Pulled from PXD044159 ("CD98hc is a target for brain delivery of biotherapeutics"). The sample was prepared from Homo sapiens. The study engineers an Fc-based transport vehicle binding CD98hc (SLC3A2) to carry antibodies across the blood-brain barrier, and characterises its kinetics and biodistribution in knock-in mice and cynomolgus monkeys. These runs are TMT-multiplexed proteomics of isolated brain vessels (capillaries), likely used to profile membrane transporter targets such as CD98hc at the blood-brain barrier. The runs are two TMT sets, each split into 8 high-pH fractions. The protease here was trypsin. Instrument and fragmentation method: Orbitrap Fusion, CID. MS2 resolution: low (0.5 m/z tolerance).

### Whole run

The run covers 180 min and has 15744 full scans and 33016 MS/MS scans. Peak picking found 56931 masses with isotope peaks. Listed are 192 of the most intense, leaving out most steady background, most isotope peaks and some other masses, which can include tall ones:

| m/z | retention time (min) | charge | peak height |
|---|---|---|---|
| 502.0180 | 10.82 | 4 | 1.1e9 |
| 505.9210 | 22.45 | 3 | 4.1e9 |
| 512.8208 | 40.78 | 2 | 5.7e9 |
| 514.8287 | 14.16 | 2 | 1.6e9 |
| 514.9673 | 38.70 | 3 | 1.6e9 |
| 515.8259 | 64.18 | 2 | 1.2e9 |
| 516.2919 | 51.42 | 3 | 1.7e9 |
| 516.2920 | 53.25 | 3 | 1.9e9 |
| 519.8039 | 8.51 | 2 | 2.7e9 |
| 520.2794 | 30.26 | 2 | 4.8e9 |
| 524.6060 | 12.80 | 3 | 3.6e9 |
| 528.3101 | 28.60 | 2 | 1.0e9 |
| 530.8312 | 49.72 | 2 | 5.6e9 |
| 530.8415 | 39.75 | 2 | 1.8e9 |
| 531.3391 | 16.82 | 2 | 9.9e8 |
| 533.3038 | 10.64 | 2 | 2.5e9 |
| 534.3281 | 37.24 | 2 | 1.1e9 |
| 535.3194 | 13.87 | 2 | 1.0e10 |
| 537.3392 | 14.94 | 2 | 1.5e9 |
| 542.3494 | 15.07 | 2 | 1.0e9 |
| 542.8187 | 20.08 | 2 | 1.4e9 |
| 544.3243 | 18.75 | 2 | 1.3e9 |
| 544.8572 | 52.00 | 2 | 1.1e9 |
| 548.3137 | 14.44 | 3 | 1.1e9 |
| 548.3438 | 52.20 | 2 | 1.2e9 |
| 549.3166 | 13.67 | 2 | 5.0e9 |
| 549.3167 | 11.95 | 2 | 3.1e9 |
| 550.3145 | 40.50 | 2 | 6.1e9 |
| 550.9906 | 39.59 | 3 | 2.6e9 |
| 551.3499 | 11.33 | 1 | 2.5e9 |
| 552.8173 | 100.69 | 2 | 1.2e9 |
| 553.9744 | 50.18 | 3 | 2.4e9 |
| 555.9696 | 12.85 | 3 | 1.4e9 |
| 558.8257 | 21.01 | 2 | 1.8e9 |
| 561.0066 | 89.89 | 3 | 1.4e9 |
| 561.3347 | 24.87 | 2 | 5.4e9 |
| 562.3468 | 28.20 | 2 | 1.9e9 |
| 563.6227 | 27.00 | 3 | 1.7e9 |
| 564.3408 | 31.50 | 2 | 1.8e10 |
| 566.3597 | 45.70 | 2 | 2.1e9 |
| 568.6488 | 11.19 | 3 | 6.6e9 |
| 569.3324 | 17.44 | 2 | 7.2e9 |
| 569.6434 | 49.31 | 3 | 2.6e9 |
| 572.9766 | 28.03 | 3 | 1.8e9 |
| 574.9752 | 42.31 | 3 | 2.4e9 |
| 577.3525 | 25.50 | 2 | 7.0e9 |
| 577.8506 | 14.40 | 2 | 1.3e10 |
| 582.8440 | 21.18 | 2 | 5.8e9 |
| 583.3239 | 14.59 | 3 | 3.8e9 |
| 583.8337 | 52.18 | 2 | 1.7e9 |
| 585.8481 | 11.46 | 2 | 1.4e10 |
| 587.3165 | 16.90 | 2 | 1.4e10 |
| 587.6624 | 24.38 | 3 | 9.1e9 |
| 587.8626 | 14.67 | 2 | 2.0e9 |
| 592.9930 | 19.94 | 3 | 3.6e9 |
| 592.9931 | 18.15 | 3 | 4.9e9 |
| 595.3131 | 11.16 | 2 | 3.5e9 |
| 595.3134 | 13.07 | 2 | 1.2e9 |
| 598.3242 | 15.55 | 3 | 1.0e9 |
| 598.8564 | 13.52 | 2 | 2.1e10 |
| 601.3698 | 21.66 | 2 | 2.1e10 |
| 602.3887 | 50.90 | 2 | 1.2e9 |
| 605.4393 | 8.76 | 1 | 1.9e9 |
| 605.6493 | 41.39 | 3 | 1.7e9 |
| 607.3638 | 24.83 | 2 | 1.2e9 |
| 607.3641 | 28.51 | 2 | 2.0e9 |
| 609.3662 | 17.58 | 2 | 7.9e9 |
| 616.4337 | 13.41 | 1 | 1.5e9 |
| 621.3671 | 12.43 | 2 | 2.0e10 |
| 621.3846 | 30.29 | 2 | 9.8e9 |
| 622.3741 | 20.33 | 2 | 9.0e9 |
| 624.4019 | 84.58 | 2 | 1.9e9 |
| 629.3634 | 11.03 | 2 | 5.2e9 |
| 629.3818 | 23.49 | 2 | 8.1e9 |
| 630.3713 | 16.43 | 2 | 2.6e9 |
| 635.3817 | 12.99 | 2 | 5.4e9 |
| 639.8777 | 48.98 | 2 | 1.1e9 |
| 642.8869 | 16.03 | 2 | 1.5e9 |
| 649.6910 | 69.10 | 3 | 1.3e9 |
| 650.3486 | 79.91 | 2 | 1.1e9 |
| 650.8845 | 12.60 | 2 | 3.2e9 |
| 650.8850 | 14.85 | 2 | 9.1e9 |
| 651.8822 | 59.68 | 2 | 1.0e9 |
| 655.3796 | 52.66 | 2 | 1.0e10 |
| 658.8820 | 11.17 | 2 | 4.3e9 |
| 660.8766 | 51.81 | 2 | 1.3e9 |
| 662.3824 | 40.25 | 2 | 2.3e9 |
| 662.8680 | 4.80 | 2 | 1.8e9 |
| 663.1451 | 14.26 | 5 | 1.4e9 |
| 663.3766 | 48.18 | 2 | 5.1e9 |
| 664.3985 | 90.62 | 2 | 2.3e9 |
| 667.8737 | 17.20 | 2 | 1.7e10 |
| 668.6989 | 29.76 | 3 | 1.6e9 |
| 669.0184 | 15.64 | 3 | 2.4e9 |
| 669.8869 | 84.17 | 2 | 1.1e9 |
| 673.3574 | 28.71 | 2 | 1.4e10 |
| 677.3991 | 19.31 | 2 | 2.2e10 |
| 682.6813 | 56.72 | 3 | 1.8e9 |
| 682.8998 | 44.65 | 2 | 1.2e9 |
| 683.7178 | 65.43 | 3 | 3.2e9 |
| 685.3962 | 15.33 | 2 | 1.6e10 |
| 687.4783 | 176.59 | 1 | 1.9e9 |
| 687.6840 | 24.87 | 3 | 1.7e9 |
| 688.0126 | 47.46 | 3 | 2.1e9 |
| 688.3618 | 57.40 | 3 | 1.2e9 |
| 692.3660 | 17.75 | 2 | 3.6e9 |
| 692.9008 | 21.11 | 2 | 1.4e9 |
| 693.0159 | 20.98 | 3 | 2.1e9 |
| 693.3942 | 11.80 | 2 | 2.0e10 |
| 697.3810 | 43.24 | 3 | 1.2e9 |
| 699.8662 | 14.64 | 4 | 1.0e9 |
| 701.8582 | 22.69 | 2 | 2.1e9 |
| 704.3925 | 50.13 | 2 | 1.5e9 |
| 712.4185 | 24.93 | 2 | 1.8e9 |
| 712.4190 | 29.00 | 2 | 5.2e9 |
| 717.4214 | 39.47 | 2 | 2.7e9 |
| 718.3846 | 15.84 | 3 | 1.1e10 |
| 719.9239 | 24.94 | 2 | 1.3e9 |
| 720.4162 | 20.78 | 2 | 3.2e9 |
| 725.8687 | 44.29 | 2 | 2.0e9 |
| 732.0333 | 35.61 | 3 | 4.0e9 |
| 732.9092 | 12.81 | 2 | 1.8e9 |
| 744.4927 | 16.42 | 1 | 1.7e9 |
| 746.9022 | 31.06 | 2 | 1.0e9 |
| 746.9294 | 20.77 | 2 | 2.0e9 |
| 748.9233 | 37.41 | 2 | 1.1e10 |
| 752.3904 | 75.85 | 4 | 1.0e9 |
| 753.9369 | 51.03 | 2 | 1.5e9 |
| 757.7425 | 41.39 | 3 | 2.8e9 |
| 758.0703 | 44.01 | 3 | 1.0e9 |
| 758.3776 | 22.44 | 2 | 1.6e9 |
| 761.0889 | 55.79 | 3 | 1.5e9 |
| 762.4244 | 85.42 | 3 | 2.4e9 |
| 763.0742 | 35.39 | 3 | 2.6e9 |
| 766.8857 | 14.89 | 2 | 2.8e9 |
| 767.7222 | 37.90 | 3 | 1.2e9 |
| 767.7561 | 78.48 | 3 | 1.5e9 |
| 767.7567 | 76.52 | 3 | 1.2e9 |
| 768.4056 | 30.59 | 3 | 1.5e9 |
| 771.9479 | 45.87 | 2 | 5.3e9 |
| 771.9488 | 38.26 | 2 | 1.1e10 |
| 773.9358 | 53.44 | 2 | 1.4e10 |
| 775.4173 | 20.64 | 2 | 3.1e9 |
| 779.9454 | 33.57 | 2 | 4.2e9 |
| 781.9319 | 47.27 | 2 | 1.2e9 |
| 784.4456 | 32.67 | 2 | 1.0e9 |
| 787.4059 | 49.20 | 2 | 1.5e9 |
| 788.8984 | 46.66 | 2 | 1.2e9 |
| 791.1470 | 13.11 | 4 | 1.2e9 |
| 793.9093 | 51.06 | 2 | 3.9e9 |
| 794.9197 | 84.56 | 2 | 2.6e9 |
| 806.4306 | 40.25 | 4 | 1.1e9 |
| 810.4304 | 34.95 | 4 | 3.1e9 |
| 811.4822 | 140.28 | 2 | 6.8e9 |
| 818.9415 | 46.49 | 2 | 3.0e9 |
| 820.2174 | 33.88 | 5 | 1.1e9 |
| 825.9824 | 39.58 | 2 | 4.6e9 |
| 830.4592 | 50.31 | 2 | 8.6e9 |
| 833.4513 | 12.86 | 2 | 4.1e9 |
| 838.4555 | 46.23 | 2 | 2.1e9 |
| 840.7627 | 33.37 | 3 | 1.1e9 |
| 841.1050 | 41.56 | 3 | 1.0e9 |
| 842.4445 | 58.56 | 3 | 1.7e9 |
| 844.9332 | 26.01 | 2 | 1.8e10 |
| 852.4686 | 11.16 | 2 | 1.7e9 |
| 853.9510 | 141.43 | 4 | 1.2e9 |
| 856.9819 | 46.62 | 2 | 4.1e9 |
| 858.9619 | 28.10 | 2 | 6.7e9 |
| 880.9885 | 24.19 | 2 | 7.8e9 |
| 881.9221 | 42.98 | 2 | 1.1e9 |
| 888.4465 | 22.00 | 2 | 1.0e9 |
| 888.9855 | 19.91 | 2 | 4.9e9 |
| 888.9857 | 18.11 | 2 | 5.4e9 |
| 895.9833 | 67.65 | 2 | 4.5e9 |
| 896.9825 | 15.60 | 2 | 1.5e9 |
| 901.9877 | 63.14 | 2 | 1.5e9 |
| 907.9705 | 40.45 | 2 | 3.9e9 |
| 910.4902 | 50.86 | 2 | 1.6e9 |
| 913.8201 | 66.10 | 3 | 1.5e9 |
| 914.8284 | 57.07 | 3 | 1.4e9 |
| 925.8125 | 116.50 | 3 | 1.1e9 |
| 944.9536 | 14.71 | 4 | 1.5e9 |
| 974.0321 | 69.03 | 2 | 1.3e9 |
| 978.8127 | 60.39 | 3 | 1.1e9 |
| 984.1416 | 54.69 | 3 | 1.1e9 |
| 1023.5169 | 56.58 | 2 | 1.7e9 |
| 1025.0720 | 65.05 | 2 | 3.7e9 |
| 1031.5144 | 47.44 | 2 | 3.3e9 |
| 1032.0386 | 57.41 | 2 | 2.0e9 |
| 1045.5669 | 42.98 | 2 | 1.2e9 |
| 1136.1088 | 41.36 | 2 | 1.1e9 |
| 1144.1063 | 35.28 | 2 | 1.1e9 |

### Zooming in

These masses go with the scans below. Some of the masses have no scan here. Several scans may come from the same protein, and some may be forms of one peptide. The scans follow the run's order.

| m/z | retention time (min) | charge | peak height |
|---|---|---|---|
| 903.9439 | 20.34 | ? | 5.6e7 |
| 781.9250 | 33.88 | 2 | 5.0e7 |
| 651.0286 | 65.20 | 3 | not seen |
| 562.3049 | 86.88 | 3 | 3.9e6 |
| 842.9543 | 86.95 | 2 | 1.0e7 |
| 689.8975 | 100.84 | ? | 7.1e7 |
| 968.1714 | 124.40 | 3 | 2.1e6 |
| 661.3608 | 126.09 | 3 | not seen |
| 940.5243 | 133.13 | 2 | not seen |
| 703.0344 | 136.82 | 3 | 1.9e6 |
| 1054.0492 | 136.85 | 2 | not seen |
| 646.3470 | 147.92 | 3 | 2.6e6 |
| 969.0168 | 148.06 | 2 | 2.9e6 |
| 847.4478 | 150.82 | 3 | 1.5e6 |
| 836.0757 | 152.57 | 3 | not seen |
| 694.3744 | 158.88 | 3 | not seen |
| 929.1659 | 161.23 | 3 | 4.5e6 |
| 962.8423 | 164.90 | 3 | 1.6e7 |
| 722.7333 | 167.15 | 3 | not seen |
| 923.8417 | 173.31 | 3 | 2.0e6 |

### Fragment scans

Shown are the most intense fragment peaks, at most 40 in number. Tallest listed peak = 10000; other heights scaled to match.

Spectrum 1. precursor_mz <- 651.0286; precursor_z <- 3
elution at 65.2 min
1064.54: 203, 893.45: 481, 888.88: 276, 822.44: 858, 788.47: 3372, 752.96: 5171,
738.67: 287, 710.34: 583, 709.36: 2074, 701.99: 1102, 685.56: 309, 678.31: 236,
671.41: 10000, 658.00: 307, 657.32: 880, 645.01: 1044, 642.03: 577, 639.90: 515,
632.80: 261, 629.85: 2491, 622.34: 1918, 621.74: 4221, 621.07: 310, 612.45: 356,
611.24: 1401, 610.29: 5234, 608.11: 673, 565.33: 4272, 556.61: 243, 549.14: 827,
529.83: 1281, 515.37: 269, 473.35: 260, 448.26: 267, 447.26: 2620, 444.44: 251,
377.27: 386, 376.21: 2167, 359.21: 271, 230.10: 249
Fragment matches:
* 359.21 = y1-NH3
* 376.21 = y1
* 447.26 = y2
* 448.26 = y2 isotope
* 473.35 = b7^2+
* 529.83 = b8^2+
* 549.14 = b3
* 565.33 = b9^2+
* 610.29 = y3
* 611.24 = y3 isotope
* 621.74 = b10^2+
* 645.01 = parent-H2O^3+
* 671.41 = b11^2+
* 701.99 = y11^2+
* 709.36 = y4
* 710.34 = y4 isotope
* 752.96 = b12^2+
* 788.47 = b13^2+
* 822.44 = y5
* 893.45 = y6
Leading candidate: [TMT6plex]-M[Oxidation]GDTHTGLALVYAK[TMT6plex] 99%
Protein: von Willebrand factor A domain-containing protein 1 (VWA1, Q6PCB0)

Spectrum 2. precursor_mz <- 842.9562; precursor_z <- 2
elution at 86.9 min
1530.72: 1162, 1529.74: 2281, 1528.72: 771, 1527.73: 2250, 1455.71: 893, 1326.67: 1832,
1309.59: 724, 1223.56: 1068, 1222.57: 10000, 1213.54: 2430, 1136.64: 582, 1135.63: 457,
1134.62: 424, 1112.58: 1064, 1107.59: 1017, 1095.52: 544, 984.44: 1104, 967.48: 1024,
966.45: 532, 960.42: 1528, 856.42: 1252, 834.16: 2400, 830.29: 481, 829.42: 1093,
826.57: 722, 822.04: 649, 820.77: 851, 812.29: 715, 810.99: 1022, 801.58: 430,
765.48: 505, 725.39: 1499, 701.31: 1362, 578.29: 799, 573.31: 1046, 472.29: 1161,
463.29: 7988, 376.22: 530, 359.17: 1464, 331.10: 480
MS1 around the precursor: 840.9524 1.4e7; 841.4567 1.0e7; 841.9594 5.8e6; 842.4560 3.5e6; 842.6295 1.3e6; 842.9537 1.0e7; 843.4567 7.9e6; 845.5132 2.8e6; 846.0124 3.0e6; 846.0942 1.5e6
Fragment matches:
* 331.10 = a1
* 359.17 = b1
* 376.22 = y1
* 463.29 = y2
* 472.29 = b2
* 573.31 = b3
* 578.29 = y3
* 701.31 = b4
* 725.39 = y4
* 801.58 = a5
* 812.29 = b5-NH3
* 829.42 = b5
* 830.29 = b5 isotope
* 834.16 = parent-H2O^2+
* 856.42 = y5
* 960.42 = b6
* 966.45 = y6-H2O
* 967.48 = y6-NH3
* 984.44 = y6
* 1095.52 = y7-NH3
* 1107.59 = b7
* 1112.58 = y7
* 1213.54 = y8
* 1222.57 = b8
* 1223.56 = b8 isotope
* 1326.67 = y9
Leading candidate: [TMT6plex]-ELTQQMFDSK[TMT6plex] 99%
Protein: Tubulin beta-2A chain (TUBB2A, Q13885) (or a close relative)

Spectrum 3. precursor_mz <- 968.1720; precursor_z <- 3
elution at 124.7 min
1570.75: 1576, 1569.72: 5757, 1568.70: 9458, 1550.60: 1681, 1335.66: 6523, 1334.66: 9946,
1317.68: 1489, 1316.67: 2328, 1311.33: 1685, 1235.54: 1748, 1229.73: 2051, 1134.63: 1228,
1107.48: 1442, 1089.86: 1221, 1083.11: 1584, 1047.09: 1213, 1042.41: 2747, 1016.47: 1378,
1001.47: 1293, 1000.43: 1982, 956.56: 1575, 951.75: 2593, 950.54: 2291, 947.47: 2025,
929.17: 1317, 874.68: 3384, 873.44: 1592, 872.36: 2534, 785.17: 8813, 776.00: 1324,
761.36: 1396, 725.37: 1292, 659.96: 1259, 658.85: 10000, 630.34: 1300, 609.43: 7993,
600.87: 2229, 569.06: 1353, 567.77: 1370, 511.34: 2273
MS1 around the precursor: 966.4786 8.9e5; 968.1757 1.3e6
Fragment matches:
* 511.34 = b7^2+
* 567.77 = b8^2+
* 630.34 = b4
* 658.85 = b10-H2O^2+
* 725.37 = y4
* 776.00 = y11-H2O^2+
* 785.17 = y11^2+
* 872.36 = y5
* 873.44 = y5 isotope
* 950.54 = b6
* 951.75 = b15^2+
* 1000.43 = y6
* 1001.47 = y6 isotope
* 1016.47 = b16^2+
* 1089.86 = b17^2+
* 1134.63 = b8
* 1235.54 = b9
* 1316.67 = b10-H2O
* 1317.68 = b10-H2O isotope
* 1334.66 = b10
* 1335.66 = b10 isotope
* 1568.70 = y11
* 1569.72 = y11 isotope
Leading candidate: [TMT6plex]-GSQQYR[Deamidated]ALTVPELTQQM[Oxidation]FDSK[TMT6plex] 90%
Protein: Tubulin beta-2A chain (TUBB2A, Q13885) (or a close relative)

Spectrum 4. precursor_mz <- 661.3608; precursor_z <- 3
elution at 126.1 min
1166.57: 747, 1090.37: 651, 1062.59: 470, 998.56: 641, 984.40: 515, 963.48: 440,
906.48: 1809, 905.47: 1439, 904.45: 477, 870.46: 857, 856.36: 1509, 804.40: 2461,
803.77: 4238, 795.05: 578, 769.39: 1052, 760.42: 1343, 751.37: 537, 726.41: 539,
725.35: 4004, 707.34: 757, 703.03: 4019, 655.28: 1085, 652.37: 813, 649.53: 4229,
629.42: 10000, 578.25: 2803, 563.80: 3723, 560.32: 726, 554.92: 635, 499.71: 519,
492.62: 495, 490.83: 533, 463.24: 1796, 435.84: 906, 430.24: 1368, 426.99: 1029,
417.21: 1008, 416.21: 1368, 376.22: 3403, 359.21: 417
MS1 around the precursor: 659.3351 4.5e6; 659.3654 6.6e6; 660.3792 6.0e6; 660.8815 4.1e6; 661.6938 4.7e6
Relative to scan 2, the neutral mass is about 297.16 Da heavier. Shared peaks include that scan's y1, y2, y3, y4, y5 and y6. Shifted by that mass: that scan's b2 to 769.39 (b5 here), b3 to 870.46 (b6 here), b4 to 998.56 (b7 here).
Fragment matches:
* 359.21 = y1-NH3
* 376.22 = y1
* 426.99 = b6-H2O^2+
* 430.24 = b2
* 435.84 = b6^2+
* 463.24 = y2
* 490.83 = b7-H2O^2+
* 492.62 = y6^2+
* 499.71 = b7^2+
* 554.92 = b8-H2O^2+
* 560.32 = y3-H2O
* 563.80 = b8^2+
* 578.25 = y3
* 629.42 = b9^2+
* 703.03 = b10^2+
* 707.34 = y4-H2O
* 725.35 = y4
* 726.41 = y4 isotope
* 760.42 = b11^2+
* 769.39 = b5
* 795.05 = b12-H2O^2+
* 803.77 = b12^2+
* 856.36 = y5
* 870.46 = b6
* 984.40 = y6
* 998.56 = b7
Leading candidate: [TMT6plex]-TVPELTQQMFDSK[TMT6plex] 99%
Protein: Tubulin beta-2A chain (TUBB2A, Q13885) (or a close relative)

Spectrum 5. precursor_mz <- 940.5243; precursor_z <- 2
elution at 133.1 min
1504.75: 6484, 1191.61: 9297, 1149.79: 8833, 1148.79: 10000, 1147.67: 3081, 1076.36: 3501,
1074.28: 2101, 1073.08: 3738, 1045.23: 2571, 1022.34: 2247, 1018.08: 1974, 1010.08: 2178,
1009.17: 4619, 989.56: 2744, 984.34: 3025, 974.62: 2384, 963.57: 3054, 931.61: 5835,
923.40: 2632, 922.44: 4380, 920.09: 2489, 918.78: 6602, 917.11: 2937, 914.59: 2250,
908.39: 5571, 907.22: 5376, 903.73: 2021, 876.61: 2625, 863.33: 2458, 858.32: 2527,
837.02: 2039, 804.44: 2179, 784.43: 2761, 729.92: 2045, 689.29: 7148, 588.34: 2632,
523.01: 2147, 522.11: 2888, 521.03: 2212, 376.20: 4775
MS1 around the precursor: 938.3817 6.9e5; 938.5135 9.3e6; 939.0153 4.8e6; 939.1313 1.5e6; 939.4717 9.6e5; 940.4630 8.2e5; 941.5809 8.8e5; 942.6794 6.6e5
Fragment matches:
* 376.20 = y1
* 588.34 = y3
* 689.29 = y4
* 804.44 = y5
* 931.61 = parent-H2O^2+
* 963.57 = b7
* 1076.36 = b8
* 1191.61 = b9
* 1504.75 = b12
Leading candidate: [TMT6plex]-LLSSGFEIDTPDK[TMT6plex] 90%
Protein: Serine/threonine-protein phosphatase 6 regulatory ankyrin repeat subunit B (ANKRD44, Q8N8A2)

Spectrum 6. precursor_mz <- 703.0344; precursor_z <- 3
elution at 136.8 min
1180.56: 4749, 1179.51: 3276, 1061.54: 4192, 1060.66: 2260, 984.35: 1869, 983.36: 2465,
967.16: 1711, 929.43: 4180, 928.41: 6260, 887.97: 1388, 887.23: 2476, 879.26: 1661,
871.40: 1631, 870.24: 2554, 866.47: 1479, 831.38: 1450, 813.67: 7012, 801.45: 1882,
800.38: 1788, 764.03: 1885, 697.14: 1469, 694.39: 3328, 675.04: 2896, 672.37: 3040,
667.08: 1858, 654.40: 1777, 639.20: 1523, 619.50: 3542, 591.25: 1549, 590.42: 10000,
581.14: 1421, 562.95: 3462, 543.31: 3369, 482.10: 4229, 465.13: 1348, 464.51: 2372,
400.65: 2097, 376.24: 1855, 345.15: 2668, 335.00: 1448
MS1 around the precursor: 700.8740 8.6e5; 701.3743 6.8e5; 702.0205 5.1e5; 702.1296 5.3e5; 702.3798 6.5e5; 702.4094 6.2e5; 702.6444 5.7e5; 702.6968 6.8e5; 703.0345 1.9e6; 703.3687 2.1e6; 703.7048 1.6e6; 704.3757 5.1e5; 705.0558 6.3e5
Fragment matches:
* 335.00 = y2
* 400.65 = b5^2+
* 465.13 = y3-NH3
* 482.10 = y3
* 543.31 = b3
* 562.95 = b8^2+
* 581.14 = y4
* 590.42 = y9^2+
* 619.50 = b9^2+
* 654.40 = y10^2+ or b4-H2O
* 672.37 = b4
* 697.14 = parent-H2O^3+
* 764.03 = b11^2+
* 800.38 = b5
* 813.67 = b12^2+
* 870.24 = y6
* 871.40 = y6 isotope
* 887.23 = b13^2+
* 928.41 = b6
* 929.43 = b6 isotope
* 967.16 = b14^2+
* 983.36 = y7
* 984.35 = y7 isotope
* 1179.51 = y9
Leading candidate: [TMT6plex]-TVIEQQPVLC[Carbamidomethyl]EVFC[Carbamidomethyl]R 99%
Protein: Glutathione hydrolase 1 proenzyme (GGT1, P19440) (or a close relative)

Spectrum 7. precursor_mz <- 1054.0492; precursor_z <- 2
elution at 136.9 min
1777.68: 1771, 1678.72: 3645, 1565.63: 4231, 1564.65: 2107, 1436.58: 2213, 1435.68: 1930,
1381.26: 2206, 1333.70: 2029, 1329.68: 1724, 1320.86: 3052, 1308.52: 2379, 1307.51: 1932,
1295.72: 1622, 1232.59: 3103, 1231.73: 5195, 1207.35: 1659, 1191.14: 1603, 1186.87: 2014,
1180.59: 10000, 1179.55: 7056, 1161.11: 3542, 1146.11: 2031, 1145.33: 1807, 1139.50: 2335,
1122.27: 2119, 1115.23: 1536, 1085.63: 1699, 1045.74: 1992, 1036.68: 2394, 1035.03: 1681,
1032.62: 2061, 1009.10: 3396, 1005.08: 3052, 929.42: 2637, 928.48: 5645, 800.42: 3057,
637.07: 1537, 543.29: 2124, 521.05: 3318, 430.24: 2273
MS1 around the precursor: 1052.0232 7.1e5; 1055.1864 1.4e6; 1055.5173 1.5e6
The same neutral mass as scan 6, at another charge and at about the same time. Shared peaks include that scan's b3, b5, b6 and y9.
Fragment matches:
* 430.24 = b2
* 543.29 = b3
* 800.42 = b5
* 928.48 = b6
* 929.42 = b6 isotope
* 1179.55 = y9
* 1307.51 = y10
* 1435.68 = y11
* 1564.65 = y12
Leading candidate: [TMT6plex]-TVIEQQPVLC[Carbamidomethyl]EVFC[Carbamidomethyl]R 90%
Protein: Glutathione hydrolase 1 proenzyme (GGT1, P19440) (or a close relative)

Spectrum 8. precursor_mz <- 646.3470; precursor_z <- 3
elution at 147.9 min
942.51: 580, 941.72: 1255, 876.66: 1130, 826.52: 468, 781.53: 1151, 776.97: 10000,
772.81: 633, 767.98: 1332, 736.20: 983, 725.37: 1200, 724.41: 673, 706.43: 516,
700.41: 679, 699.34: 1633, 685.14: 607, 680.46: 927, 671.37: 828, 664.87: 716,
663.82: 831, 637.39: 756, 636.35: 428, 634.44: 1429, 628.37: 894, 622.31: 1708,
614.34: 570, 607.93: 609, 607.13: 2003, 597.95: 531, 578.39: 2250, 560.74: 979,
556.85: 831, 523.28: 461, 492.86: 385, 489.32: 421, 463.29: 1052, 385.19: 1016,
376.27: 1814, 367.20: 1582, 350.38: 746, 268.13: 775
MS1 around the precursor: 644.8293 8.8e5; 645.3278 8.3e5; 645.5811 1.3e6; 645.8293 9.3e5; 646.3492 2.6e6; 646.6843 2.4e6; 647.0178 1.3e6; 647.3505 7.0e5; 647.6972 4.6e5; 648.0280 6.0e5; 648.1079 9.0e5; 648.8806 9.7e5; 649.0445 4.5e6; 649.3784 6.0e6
Relative to scan 4, this peptide measures about 45.04 Da lighter. Recurring here: scan 4's y1, y2, y3, y4 and y6^2+. Moved by the same mass, divided by the ion's charge: that scan's b2 to 385.19 (b4 here), b5 to 724.41 (b7 here), b10^2+ to 680.46 (b12^2+ here), b12^2+ to 781.53 (b14^2+ here).
Fragment matches:
* 268.13 = b3-H2O
* 367.20 = b4-H2O
* 376.27 = y1
* 385.19 = b4
* 463.29 = y2
* 492.86 = y6^2+
* 556.85 = y7^2+
* 578.39 = y3
* 597.95 = b11-H2O^2+
* 607.13 = b11^2+ or y8^2+
* 663.82 = y9^2+
* 671.37 = b12-H2O^2+
* 680.46 = b12^2+
* 706.43 = b7-H2O
* 724.41 = b7
* 725.37 = y4
* 767.98 = y11-H2O^2+
* 776.97 = y11^2+
* 781.53 = b14^2+
* 826.52 = y12^2+
Leading candidate: ALTVPELTQQMFDSK[TMT6plex] 99%
Protein: Tubulin beta-2A chain (TUBB2A, Q13885) (or a close relative)

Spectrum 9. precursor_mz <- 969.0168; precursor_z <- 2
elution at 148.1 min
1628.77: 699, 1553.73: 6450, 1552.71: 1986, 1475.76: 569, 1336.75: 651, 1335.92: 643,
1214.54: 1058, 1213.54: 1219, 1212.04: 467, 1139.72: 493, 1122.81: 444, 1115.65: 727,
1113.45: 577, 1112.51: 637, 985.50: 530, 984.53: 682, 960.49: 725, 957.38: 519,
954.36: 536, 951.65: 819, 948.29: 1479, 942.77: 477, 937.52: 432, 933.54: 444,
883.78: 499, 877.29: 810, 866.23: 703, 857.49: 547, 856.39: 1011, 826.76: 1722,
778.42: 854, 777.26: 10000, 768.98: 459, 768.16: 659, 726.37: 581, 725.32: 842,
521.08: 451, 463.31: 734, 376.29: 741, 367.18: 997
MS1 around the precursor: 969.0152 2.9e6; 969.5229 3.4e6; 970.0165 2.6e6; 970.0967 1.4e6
The same neutral mass as scan 8, in a different charge state and at about the same time. Recurring here: scan 8's y1, y2, y4, y11^2+ and y12^2+.
Fragment matches:
* 367.18 = b4-H2O
* 376.29 = y1
* 463.31 = y2
* 725.32 = y4
* 777.26 = y11^2+
* 826.76 = y12^2+
* 856.39 = y5
* 857.49 = y5 isotope
* 877.29 = y13^2+
* 933.54 = y14^2+
* 984.53 = y6
* 985.50 = y6 isotope
* 1112.51 = y7
* 1213.54 = y8
* 1214.54 = y8 isotope
* 1552.71 = y11
Leading candidate: ALTVPELTQQMFDSK[TMT6plex] 99%
Protein: Tubulin beta-2A chain (TUBB2A, Q13885) (or a close relative)

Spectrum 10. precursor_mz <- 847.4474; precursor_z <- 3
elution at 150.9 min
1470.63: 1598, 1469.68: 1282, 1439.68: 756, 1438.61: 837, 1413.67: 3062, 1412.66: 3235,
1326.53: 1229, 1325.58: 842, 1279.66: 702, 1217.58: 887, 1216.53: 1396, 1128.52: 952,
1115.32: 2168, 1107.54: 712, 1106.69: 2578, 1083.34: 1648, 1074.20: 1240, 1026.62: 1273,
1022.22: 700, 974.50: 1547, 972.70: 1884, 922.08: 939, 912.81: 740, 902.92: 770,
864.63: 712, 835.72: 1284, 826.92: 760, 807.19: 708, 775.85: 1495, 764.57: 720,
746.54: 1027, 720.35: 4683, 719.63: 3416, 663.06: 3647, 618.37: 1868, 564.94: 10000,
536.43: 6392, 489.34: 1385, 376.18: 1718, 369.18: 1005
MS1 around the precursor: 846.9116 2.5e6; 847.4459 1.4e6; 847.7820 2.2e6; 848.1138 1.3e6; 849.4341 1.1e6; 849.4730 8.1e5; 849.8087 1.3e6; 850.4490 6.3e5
Fragment matches:
* 376.18 = y1
* 489.34 = y2
* 536.43 = y7^2+
* 564.94 = y8^2+
* 618.37 = y3
* 663.06 = y10^2+
* 720.35 = y11^2+
* 746.54 = y4
* 807.19 = y13^2+
* 826.92 = y14-H2O^2+
* 835.72 = y14^2+
* 864.63 = y15^2+
* 912.81 = y16-H2O^2+
* 922.08 = y16^2+
* 972.70 = y17^2+
* 974.50 = y6
* 1022.22 = y18^2+
* 1026.62 = b20^2+
* 1074.20 = b21-H2O^2+
* 1083.34 = b21^2+
* 1115.32 = y19^2+
* 1128.52 = y8
* 1216.53 = b12
* 1217.58 = b12 isotope
* 1412.66 = b14
* 1413.67 = b14 isotope
* 1469.68 = b15
Leading candidate: VLVWVTDGGSSDPVGPPMQELK[TMT6plex] 99%
Protein: von Willebrand factor A domain-containing protein 1 (VWA1, Q6PCB0)

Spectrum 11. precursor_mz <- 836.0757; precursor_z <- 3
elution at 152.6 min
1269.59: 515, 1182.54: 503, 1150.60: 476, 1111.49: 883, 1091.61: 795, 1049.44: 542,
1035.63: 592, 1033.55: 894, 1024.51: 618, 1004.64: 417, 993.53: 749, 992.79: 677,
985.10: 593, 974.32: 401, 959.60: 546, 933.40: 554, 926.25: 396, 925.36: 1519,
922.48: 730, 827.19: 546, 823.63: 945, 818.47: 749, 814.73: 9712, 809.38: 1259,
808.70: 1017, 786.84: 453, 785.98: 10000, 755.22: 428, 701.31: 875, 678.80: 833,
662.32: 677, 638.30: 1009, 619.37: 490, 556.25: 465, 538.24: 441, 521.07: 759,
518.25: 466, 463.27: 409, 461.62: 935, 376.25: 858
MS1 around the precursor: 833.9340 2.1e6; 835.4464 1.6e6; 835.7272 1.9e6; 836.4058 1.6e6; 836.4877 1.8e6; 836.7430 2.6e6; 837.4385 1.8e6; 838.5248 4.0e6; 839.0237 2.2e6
Fragment matches:
* 463.27 = y7^2+
* 538.24 = y4
* 556.25 = y9^2+
* 662.32 = b4
* 678.80 = y12^2+
* 701.31 = y5
* 809.38 = b5
* 922.48 = b6
* 925.36 = y7
* 926.25 = y7 isotope
* 985.10 = b16^2+
* 1024.51 = y8
* 1035.63 = b7
* 1049.44 = b17^2+
* 1111.49 = y9
* 1150.60 = b8
* 1182.54 = y10
* 1269.59 = y11
Leading candidate: [TMT6plex]-GDLM[Oxidation]FLLDSSASVSHYEFSR 99%
Protein: von Willebrand factor A domain-containing protein 1 (VWA1, Q6PCB0)

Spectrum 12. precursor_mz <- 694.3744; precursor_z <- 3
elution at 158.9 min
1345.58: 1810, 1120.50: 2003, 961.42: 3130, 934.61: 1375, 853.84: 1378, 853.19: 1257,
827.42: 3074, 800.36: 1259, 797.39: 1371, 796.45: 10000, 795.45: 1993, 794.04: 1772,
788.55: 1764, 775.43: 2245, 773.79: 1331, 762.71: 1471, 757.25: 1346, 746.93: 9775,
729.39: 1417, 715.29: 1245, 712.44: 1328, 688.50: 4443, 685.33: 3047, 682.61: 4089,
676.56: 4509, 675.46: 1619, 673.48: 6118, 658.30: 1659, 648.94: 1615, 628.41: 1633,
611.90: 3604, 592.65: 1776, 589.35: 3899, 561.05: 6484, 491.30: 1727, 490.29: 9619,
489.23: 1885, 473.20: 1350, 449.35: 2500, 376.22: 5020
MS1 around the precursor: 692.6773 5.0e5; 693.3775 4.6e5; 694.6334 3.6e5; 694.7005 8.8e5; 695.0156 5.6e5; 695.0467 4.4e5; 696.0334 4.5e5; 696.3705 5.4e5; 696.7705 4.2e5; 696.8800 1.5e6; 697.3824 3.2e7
Fragment matches:
* 376.22 = y1
* 473.20 = y2-NH3
* 490.29 = y2
* 491.30 = y2 isotope
* 589.35 = y3
* 628.41 = b6 or y8^2+
* 673.48 = b12^2+
* 676.56 = y9^2+
* 688.50 = parent-H2O^3+
* 712.44 = b7-NH3
* 729.39 = b7
* 746.93 = b13^2+
* 796.45 = b14^2+
* 853.84 = b15^2+
* 1345.58 = b12
Leading candidate: LPNGVFTPDFQEFVNK[TMT6plex] 85%
Protein: Dual specificity mitogen-activated protein kinase kinase 2 (MAP2K2, P36507)

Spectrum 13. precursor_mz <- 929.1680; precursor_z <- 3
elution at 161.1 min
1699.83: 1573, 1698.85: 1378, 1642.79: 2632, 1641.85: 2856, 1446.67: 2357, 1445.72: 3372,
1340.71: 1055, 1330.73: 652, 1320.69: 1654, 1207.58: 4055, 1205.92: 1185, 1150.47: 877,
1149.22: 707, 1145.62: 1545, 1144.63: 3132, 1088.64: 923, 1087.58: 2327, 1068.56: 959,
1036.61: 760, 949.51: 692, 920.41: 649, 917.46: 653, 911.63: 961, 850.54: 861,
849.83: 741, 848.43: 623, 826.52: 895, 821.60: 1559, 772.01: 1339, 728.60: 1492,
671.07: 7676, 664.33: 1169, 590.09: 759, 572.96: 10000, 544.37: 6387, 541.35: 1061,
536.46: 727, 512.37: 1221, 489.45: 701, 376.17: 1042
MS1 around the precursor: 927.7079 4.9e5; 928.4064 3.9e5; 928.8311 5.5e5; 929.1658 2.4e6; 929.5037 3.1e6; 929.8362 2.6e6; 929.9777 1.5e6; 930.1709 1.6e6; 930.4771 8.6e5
Against scan 10, this peptide measures about 245.16 Da heavier. The peaks in common include that scan's y1 and y2. Moved by the same mass, divided by the ion's charge: that scan's b20^2+ to 1149.22, b21^2+ to 1205.92.
Fragment matches:
* 376.17 = y1
* 489.45 = y2
* 541.35 = b3
* 544.37 = y7^2+
* 572.96 = y8^2+
* 671.07 = y10^2+
* 728.60 = y11^2+
* 772.01 = y12^2+ or b13^2+
* 821.60 = b14^2+
* 826.52 = b5
* 849.83 = b15^2+
* 1087.58 = y7
* 1088.64 = y7 isotope
* 1144.63 = y8
* 1145.62 = y8 isotope
* 1149.22 = b20^2+
* 1205.92 = b21^2+
* 1330.73 = b11
* 1340.71 = y10
* 1445.72 = b12
* 1446.67 = b12 isotope
* 1641.85 = b14
* 1642.79 = b14 isotope
* 1698.85 = b15
* 1699.83 = b15 isotope
Leading candidate: [TMT6plex]-VLVWVTDGGSSDPVGPPM[Oxidation]QELK[TMT6plex] 90%
Protein: von Willebrand factor A domain-containing protein 1 (VWA1, Q6PCB0)

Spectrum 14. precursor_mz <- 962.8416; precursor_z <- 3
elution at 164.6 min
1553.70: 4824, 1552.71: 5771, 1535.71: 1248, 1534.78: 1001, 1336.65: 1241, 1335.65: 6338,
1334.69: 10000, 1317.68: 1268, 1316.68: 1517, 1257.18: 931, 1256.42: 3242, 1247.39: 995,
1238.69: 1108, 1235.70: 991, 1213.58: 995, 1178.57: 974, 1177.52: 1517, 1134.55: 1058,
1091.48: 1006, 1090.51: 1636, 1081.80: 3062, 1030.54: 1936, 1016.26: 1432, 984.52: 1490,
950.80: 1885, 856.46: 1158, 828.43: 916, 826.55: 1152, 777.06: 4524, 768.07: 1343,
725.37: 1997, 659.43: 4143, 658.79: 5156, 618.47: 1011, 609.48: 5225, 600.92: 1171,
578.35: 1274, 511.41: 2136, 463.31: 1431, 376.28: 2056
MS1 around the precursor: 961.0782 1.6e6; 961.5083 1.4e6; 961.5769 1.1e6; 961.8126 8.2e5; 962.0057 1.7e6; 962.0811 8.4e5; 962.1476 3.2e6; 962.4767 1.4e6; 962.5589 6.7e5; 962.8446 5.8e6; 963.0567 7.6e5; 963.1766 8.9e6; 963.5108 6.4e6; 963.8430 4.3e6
Relative to scan 3, this peptide measures about 15.99 Da lighter. Recurring here: that scan's b7^2+, b8, b9, b10, b16^2+ and y4. Shifted by that mass, divided by the ion's charge: that scan's b17^2+ to 1081.80, y5 to 856.46, y6 to 984.52, y11 to 1552.71, y11^2+ to 777.06.
Fragment matches:
* 376.28 = y1
* 463.31 = y2
* 511.41 = b7^2+
* 578.35 = y3
* 618.47 = b9^2+
* 658.79 = b10-H2O^2+
* 725.37 = y4
* 768.07 = y11-H2O^2+
* 777.06 = y11^2+
* 826.55 = y12^2+
* 828.43 = b13-H2O^2+
* 856.46 = y5
* 984.52 = y6
* 1016.26 = b16^2+
* 1081.80 = b17^2+
* 1134.55 = b8
* 1213.58 = y8
* 1235.70 = b9
* 1256.42 = b20^2+
* 1316.68 = b10-H2O
* 1317.68 = b10-H2O isotope
* 1334.69 = b10
* 1335.65 = b10 isotope
* 1534.78 = y11-H2O
* 1552.71 = y11
* 1553.70 = y11 isotope
Leading candidate: [TMT6plex]-GSQQYR[Deamidated]ALTVPELTQQMFDSK[TMT6plex] 80%
Protein: Tubulin beta-2A chain (TUBB2A, Q13885) (or a close relative), if the peptide is right

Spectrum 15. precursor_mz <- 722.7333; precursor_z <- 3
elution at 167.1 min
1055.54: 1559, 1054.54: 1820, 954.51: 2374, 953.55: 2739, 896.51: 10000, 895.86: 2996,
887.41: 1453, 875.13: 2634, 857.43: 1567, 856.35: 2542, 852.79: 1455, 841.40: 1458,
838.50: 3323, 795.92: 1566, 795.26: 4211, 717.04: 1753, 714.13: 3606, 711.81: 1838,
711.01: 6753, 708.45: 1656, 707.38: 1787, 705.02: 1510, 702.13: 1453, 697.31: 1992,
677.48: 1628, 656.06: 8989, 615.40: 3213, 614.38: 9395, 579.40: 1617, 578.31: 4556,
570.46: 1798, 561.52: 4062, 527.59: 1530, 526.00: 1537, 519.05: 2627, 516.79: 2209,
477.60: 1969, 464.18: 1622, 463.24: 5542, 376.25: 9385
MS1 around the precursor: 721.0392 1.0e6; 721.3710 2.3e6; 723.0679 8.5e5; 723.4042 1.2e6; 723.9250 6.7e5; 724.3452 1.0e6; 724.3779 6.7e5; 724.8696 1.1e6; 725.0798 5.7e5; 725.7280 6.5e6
Relative to scan 8, the neutral mass is about 229.16 Da heavier. Recurring here: that scan's y1, y2 and y3. Shifted by that mass, divided by the ion's charge: scan 8's b4 to 614.38, b7 to 953.55, b12^2+ to 795.26, b14^2+ to 895.86.
Fragment matches:
* 376.25 = y1
* 463.24 = y2
* 464.18 = y2 isotope
* 477.60 = b7^2+
* 578.31 = y3
* 579.40 = y3 isotope
* 614.38 = b4
* 615.40 = b4 isotope
* 656.06 = b10^2+
* 707.38 = y4-H2O
* 717.04 = parent-H2O^3+
* 795.26 = b12^2+
* 856.35 = y5
* 857.43 = y5 isotope
* 895.86 = b14^2+
* 953.55 = b7
* 1054.54 = b8
Leading candidate: [TMT6plex]-ALTVPELTQQMFDSK[TMT6plex] 99%
Protein: Tubulin beta-2A chain (TUBB2A, Q13885) (or a close relative)

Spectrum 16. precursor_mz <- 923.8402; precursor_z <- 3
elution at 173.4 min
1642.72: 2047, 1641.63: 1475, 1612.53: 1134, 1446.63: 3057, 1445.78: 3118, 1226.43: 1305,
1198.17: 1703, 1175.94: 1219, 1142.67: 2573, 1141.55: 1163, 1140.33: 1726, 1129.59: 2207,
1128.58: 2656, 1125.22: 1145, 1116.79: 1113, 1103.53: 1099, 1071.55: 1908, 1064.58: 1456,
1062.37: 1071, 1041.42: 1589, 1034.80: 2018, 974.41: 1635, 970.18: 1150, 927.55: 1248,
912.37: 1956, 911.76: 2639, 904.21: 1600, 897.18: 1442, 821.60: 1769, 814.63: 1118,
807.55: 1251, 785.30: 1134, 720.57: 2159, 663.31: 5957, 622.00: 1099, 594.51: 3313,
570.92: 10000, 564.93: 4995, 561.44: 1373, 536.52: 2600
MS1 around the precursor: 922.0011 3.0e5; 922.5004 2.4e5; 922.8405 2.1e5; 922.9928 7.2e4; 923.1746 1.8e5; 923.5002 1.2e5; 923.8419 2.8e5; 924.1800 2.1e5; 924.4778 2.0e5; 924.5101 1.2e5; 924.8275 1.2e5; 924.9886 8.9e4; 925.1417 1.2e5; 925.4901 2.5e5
Compared with scan 10, the neutral mass is about 229.18 Da heavier. The peaks in common include scan 10's y6, y7^2+, y8, y8^2+, y10^2+, y11^2+ and y13^2+. Shifted by that mass: that scan's b12 to 1445.78, b14 to 1641.63.
Fragment matches:
* 536.52 = y7^2+
* 564.93 = y8^2+
* 663.31 = y10^2+
* 720.57 = y11^2+
* 807.55 = y13^2+
* 821.60 = b14^2+
* 927.55 = b6
* 974.41 = y6
* 1071.55 = y7
* 1128.58 = y8
* 1129.59 = y8 isotope
* 1445.78 = b12
* 1446.63 = b12 isotope
* 1641.63 = b14
Leading candidate: [TMT6plex]-VLVWVTDGGSSDPVGPPMQELK[TMT6plex] 90%
Protein: von Willebrand factor A domain-containing protein 1 (VWA1, Q6PCB0)

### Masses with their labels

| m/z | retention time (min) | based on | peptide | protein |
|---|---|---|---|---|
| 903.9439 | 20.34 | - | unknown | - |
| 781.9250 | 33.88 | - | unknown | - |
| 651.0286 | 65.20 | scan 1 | [TMT6plex]-M[Oxidation]GDTHTGLALVYAK[TMT6plex] | VWA1 |
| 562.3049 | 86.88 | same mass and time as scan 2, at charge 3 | [TMT6plex]-ELTQQMFDSK[TMT6plex] | TUBB2A (or a close relative) |
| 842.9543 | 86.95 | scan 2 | [TMT6plex]-ELTQQMFDSK[TMT6plex] | TUBB2A (or a close relative) |
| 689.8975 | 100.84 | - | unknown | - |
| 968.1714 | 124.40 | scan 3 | [TMT6plex]-GSQQYR[Deamidated]ALTVPELTQQM[Oxidation]FDSK[TMT6plex] | TUBB2A (or a close relative) |
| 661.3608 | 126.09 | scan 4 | [TMT6plex]-TVPELTQQMFDSK[TMT6plex] | TUBB2A (or a close relative) |
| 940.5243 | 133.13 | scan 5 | [TMT6plex]-LLSSGFEIDTPDK[TMT6plex] | ANKRD44 |
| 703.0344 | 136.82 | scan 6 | [TMT6plex]-TVIEQQPVLC[Carbamidomethyl]EVFC[Carbamidomethyl]R | GGT1 (or a close relative) |
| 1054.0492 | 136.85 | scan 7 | [TMT6plex]-TVIEQQPVLC[Carbamidomethyl]EVFC[Carbamidomethyl]R | GGT1 (or a close relative) |
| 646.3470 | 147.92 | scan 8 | ALTVPELTQQMFDSK[TMT6plex] | TUBB2A (or a close relative) |
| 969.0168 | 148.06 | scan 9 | ALTVPELTQQMFDSK[TMT6plex] | TUBB2A (or a close relative) |
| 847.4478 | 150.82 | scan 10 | VLVWVTDGGSSDPVGPPMQELK[TMT6plex] | VWA1 |
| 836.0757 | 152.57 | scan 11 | [TMT6plex]-GDLM[Oxidation]FLLDSSASVSHYEFSR | VWA1 |
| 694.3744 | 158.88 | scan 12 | LPNGVFTPDFQEFVNK[TMT6plex] | MAP2K2 |
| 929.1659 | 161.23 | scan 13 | [TMT6plex]-VLVWVTDGGSSDPVGPPM[Oxidation]QELK[TMT6plex] | VWA1 |
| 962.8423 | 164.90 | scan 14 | [TMT6plex]-GSQQYR[Deamidated]ALTVPELTQQMFDSK[TMT6plex] (uncertain) | TUBB2A (or a close relative), if the peptide is right |
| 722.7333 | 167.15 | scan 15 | [TMT6plex]-ALTVPELTQQMFDSK[TMT6plex] | TUBB2A (or a close relative) |
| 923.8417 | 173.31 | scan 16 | [TMT6plex]-VLVWVTDGGSSDPVGPPMQELK[TMT6plex] | VWA1 |

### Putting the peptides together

- Scans 1, 10, 11, 13 and 16: 3 peptides of von Willebrand factor A domain-containing protein 1 (VWA1, Q6PCB0). These scans cover residues 33-52, 108-121 and 138-159 of its 445 residues.
- Scans 2, 3, 4, 8, 9 and 15: 4 peptides of Tubulin beta-2A chain (TUBB2A, Q13885). These scans cover residues 277-297 of its 445 residues. Each could also come from a close relative. Scan 14 may belong here too.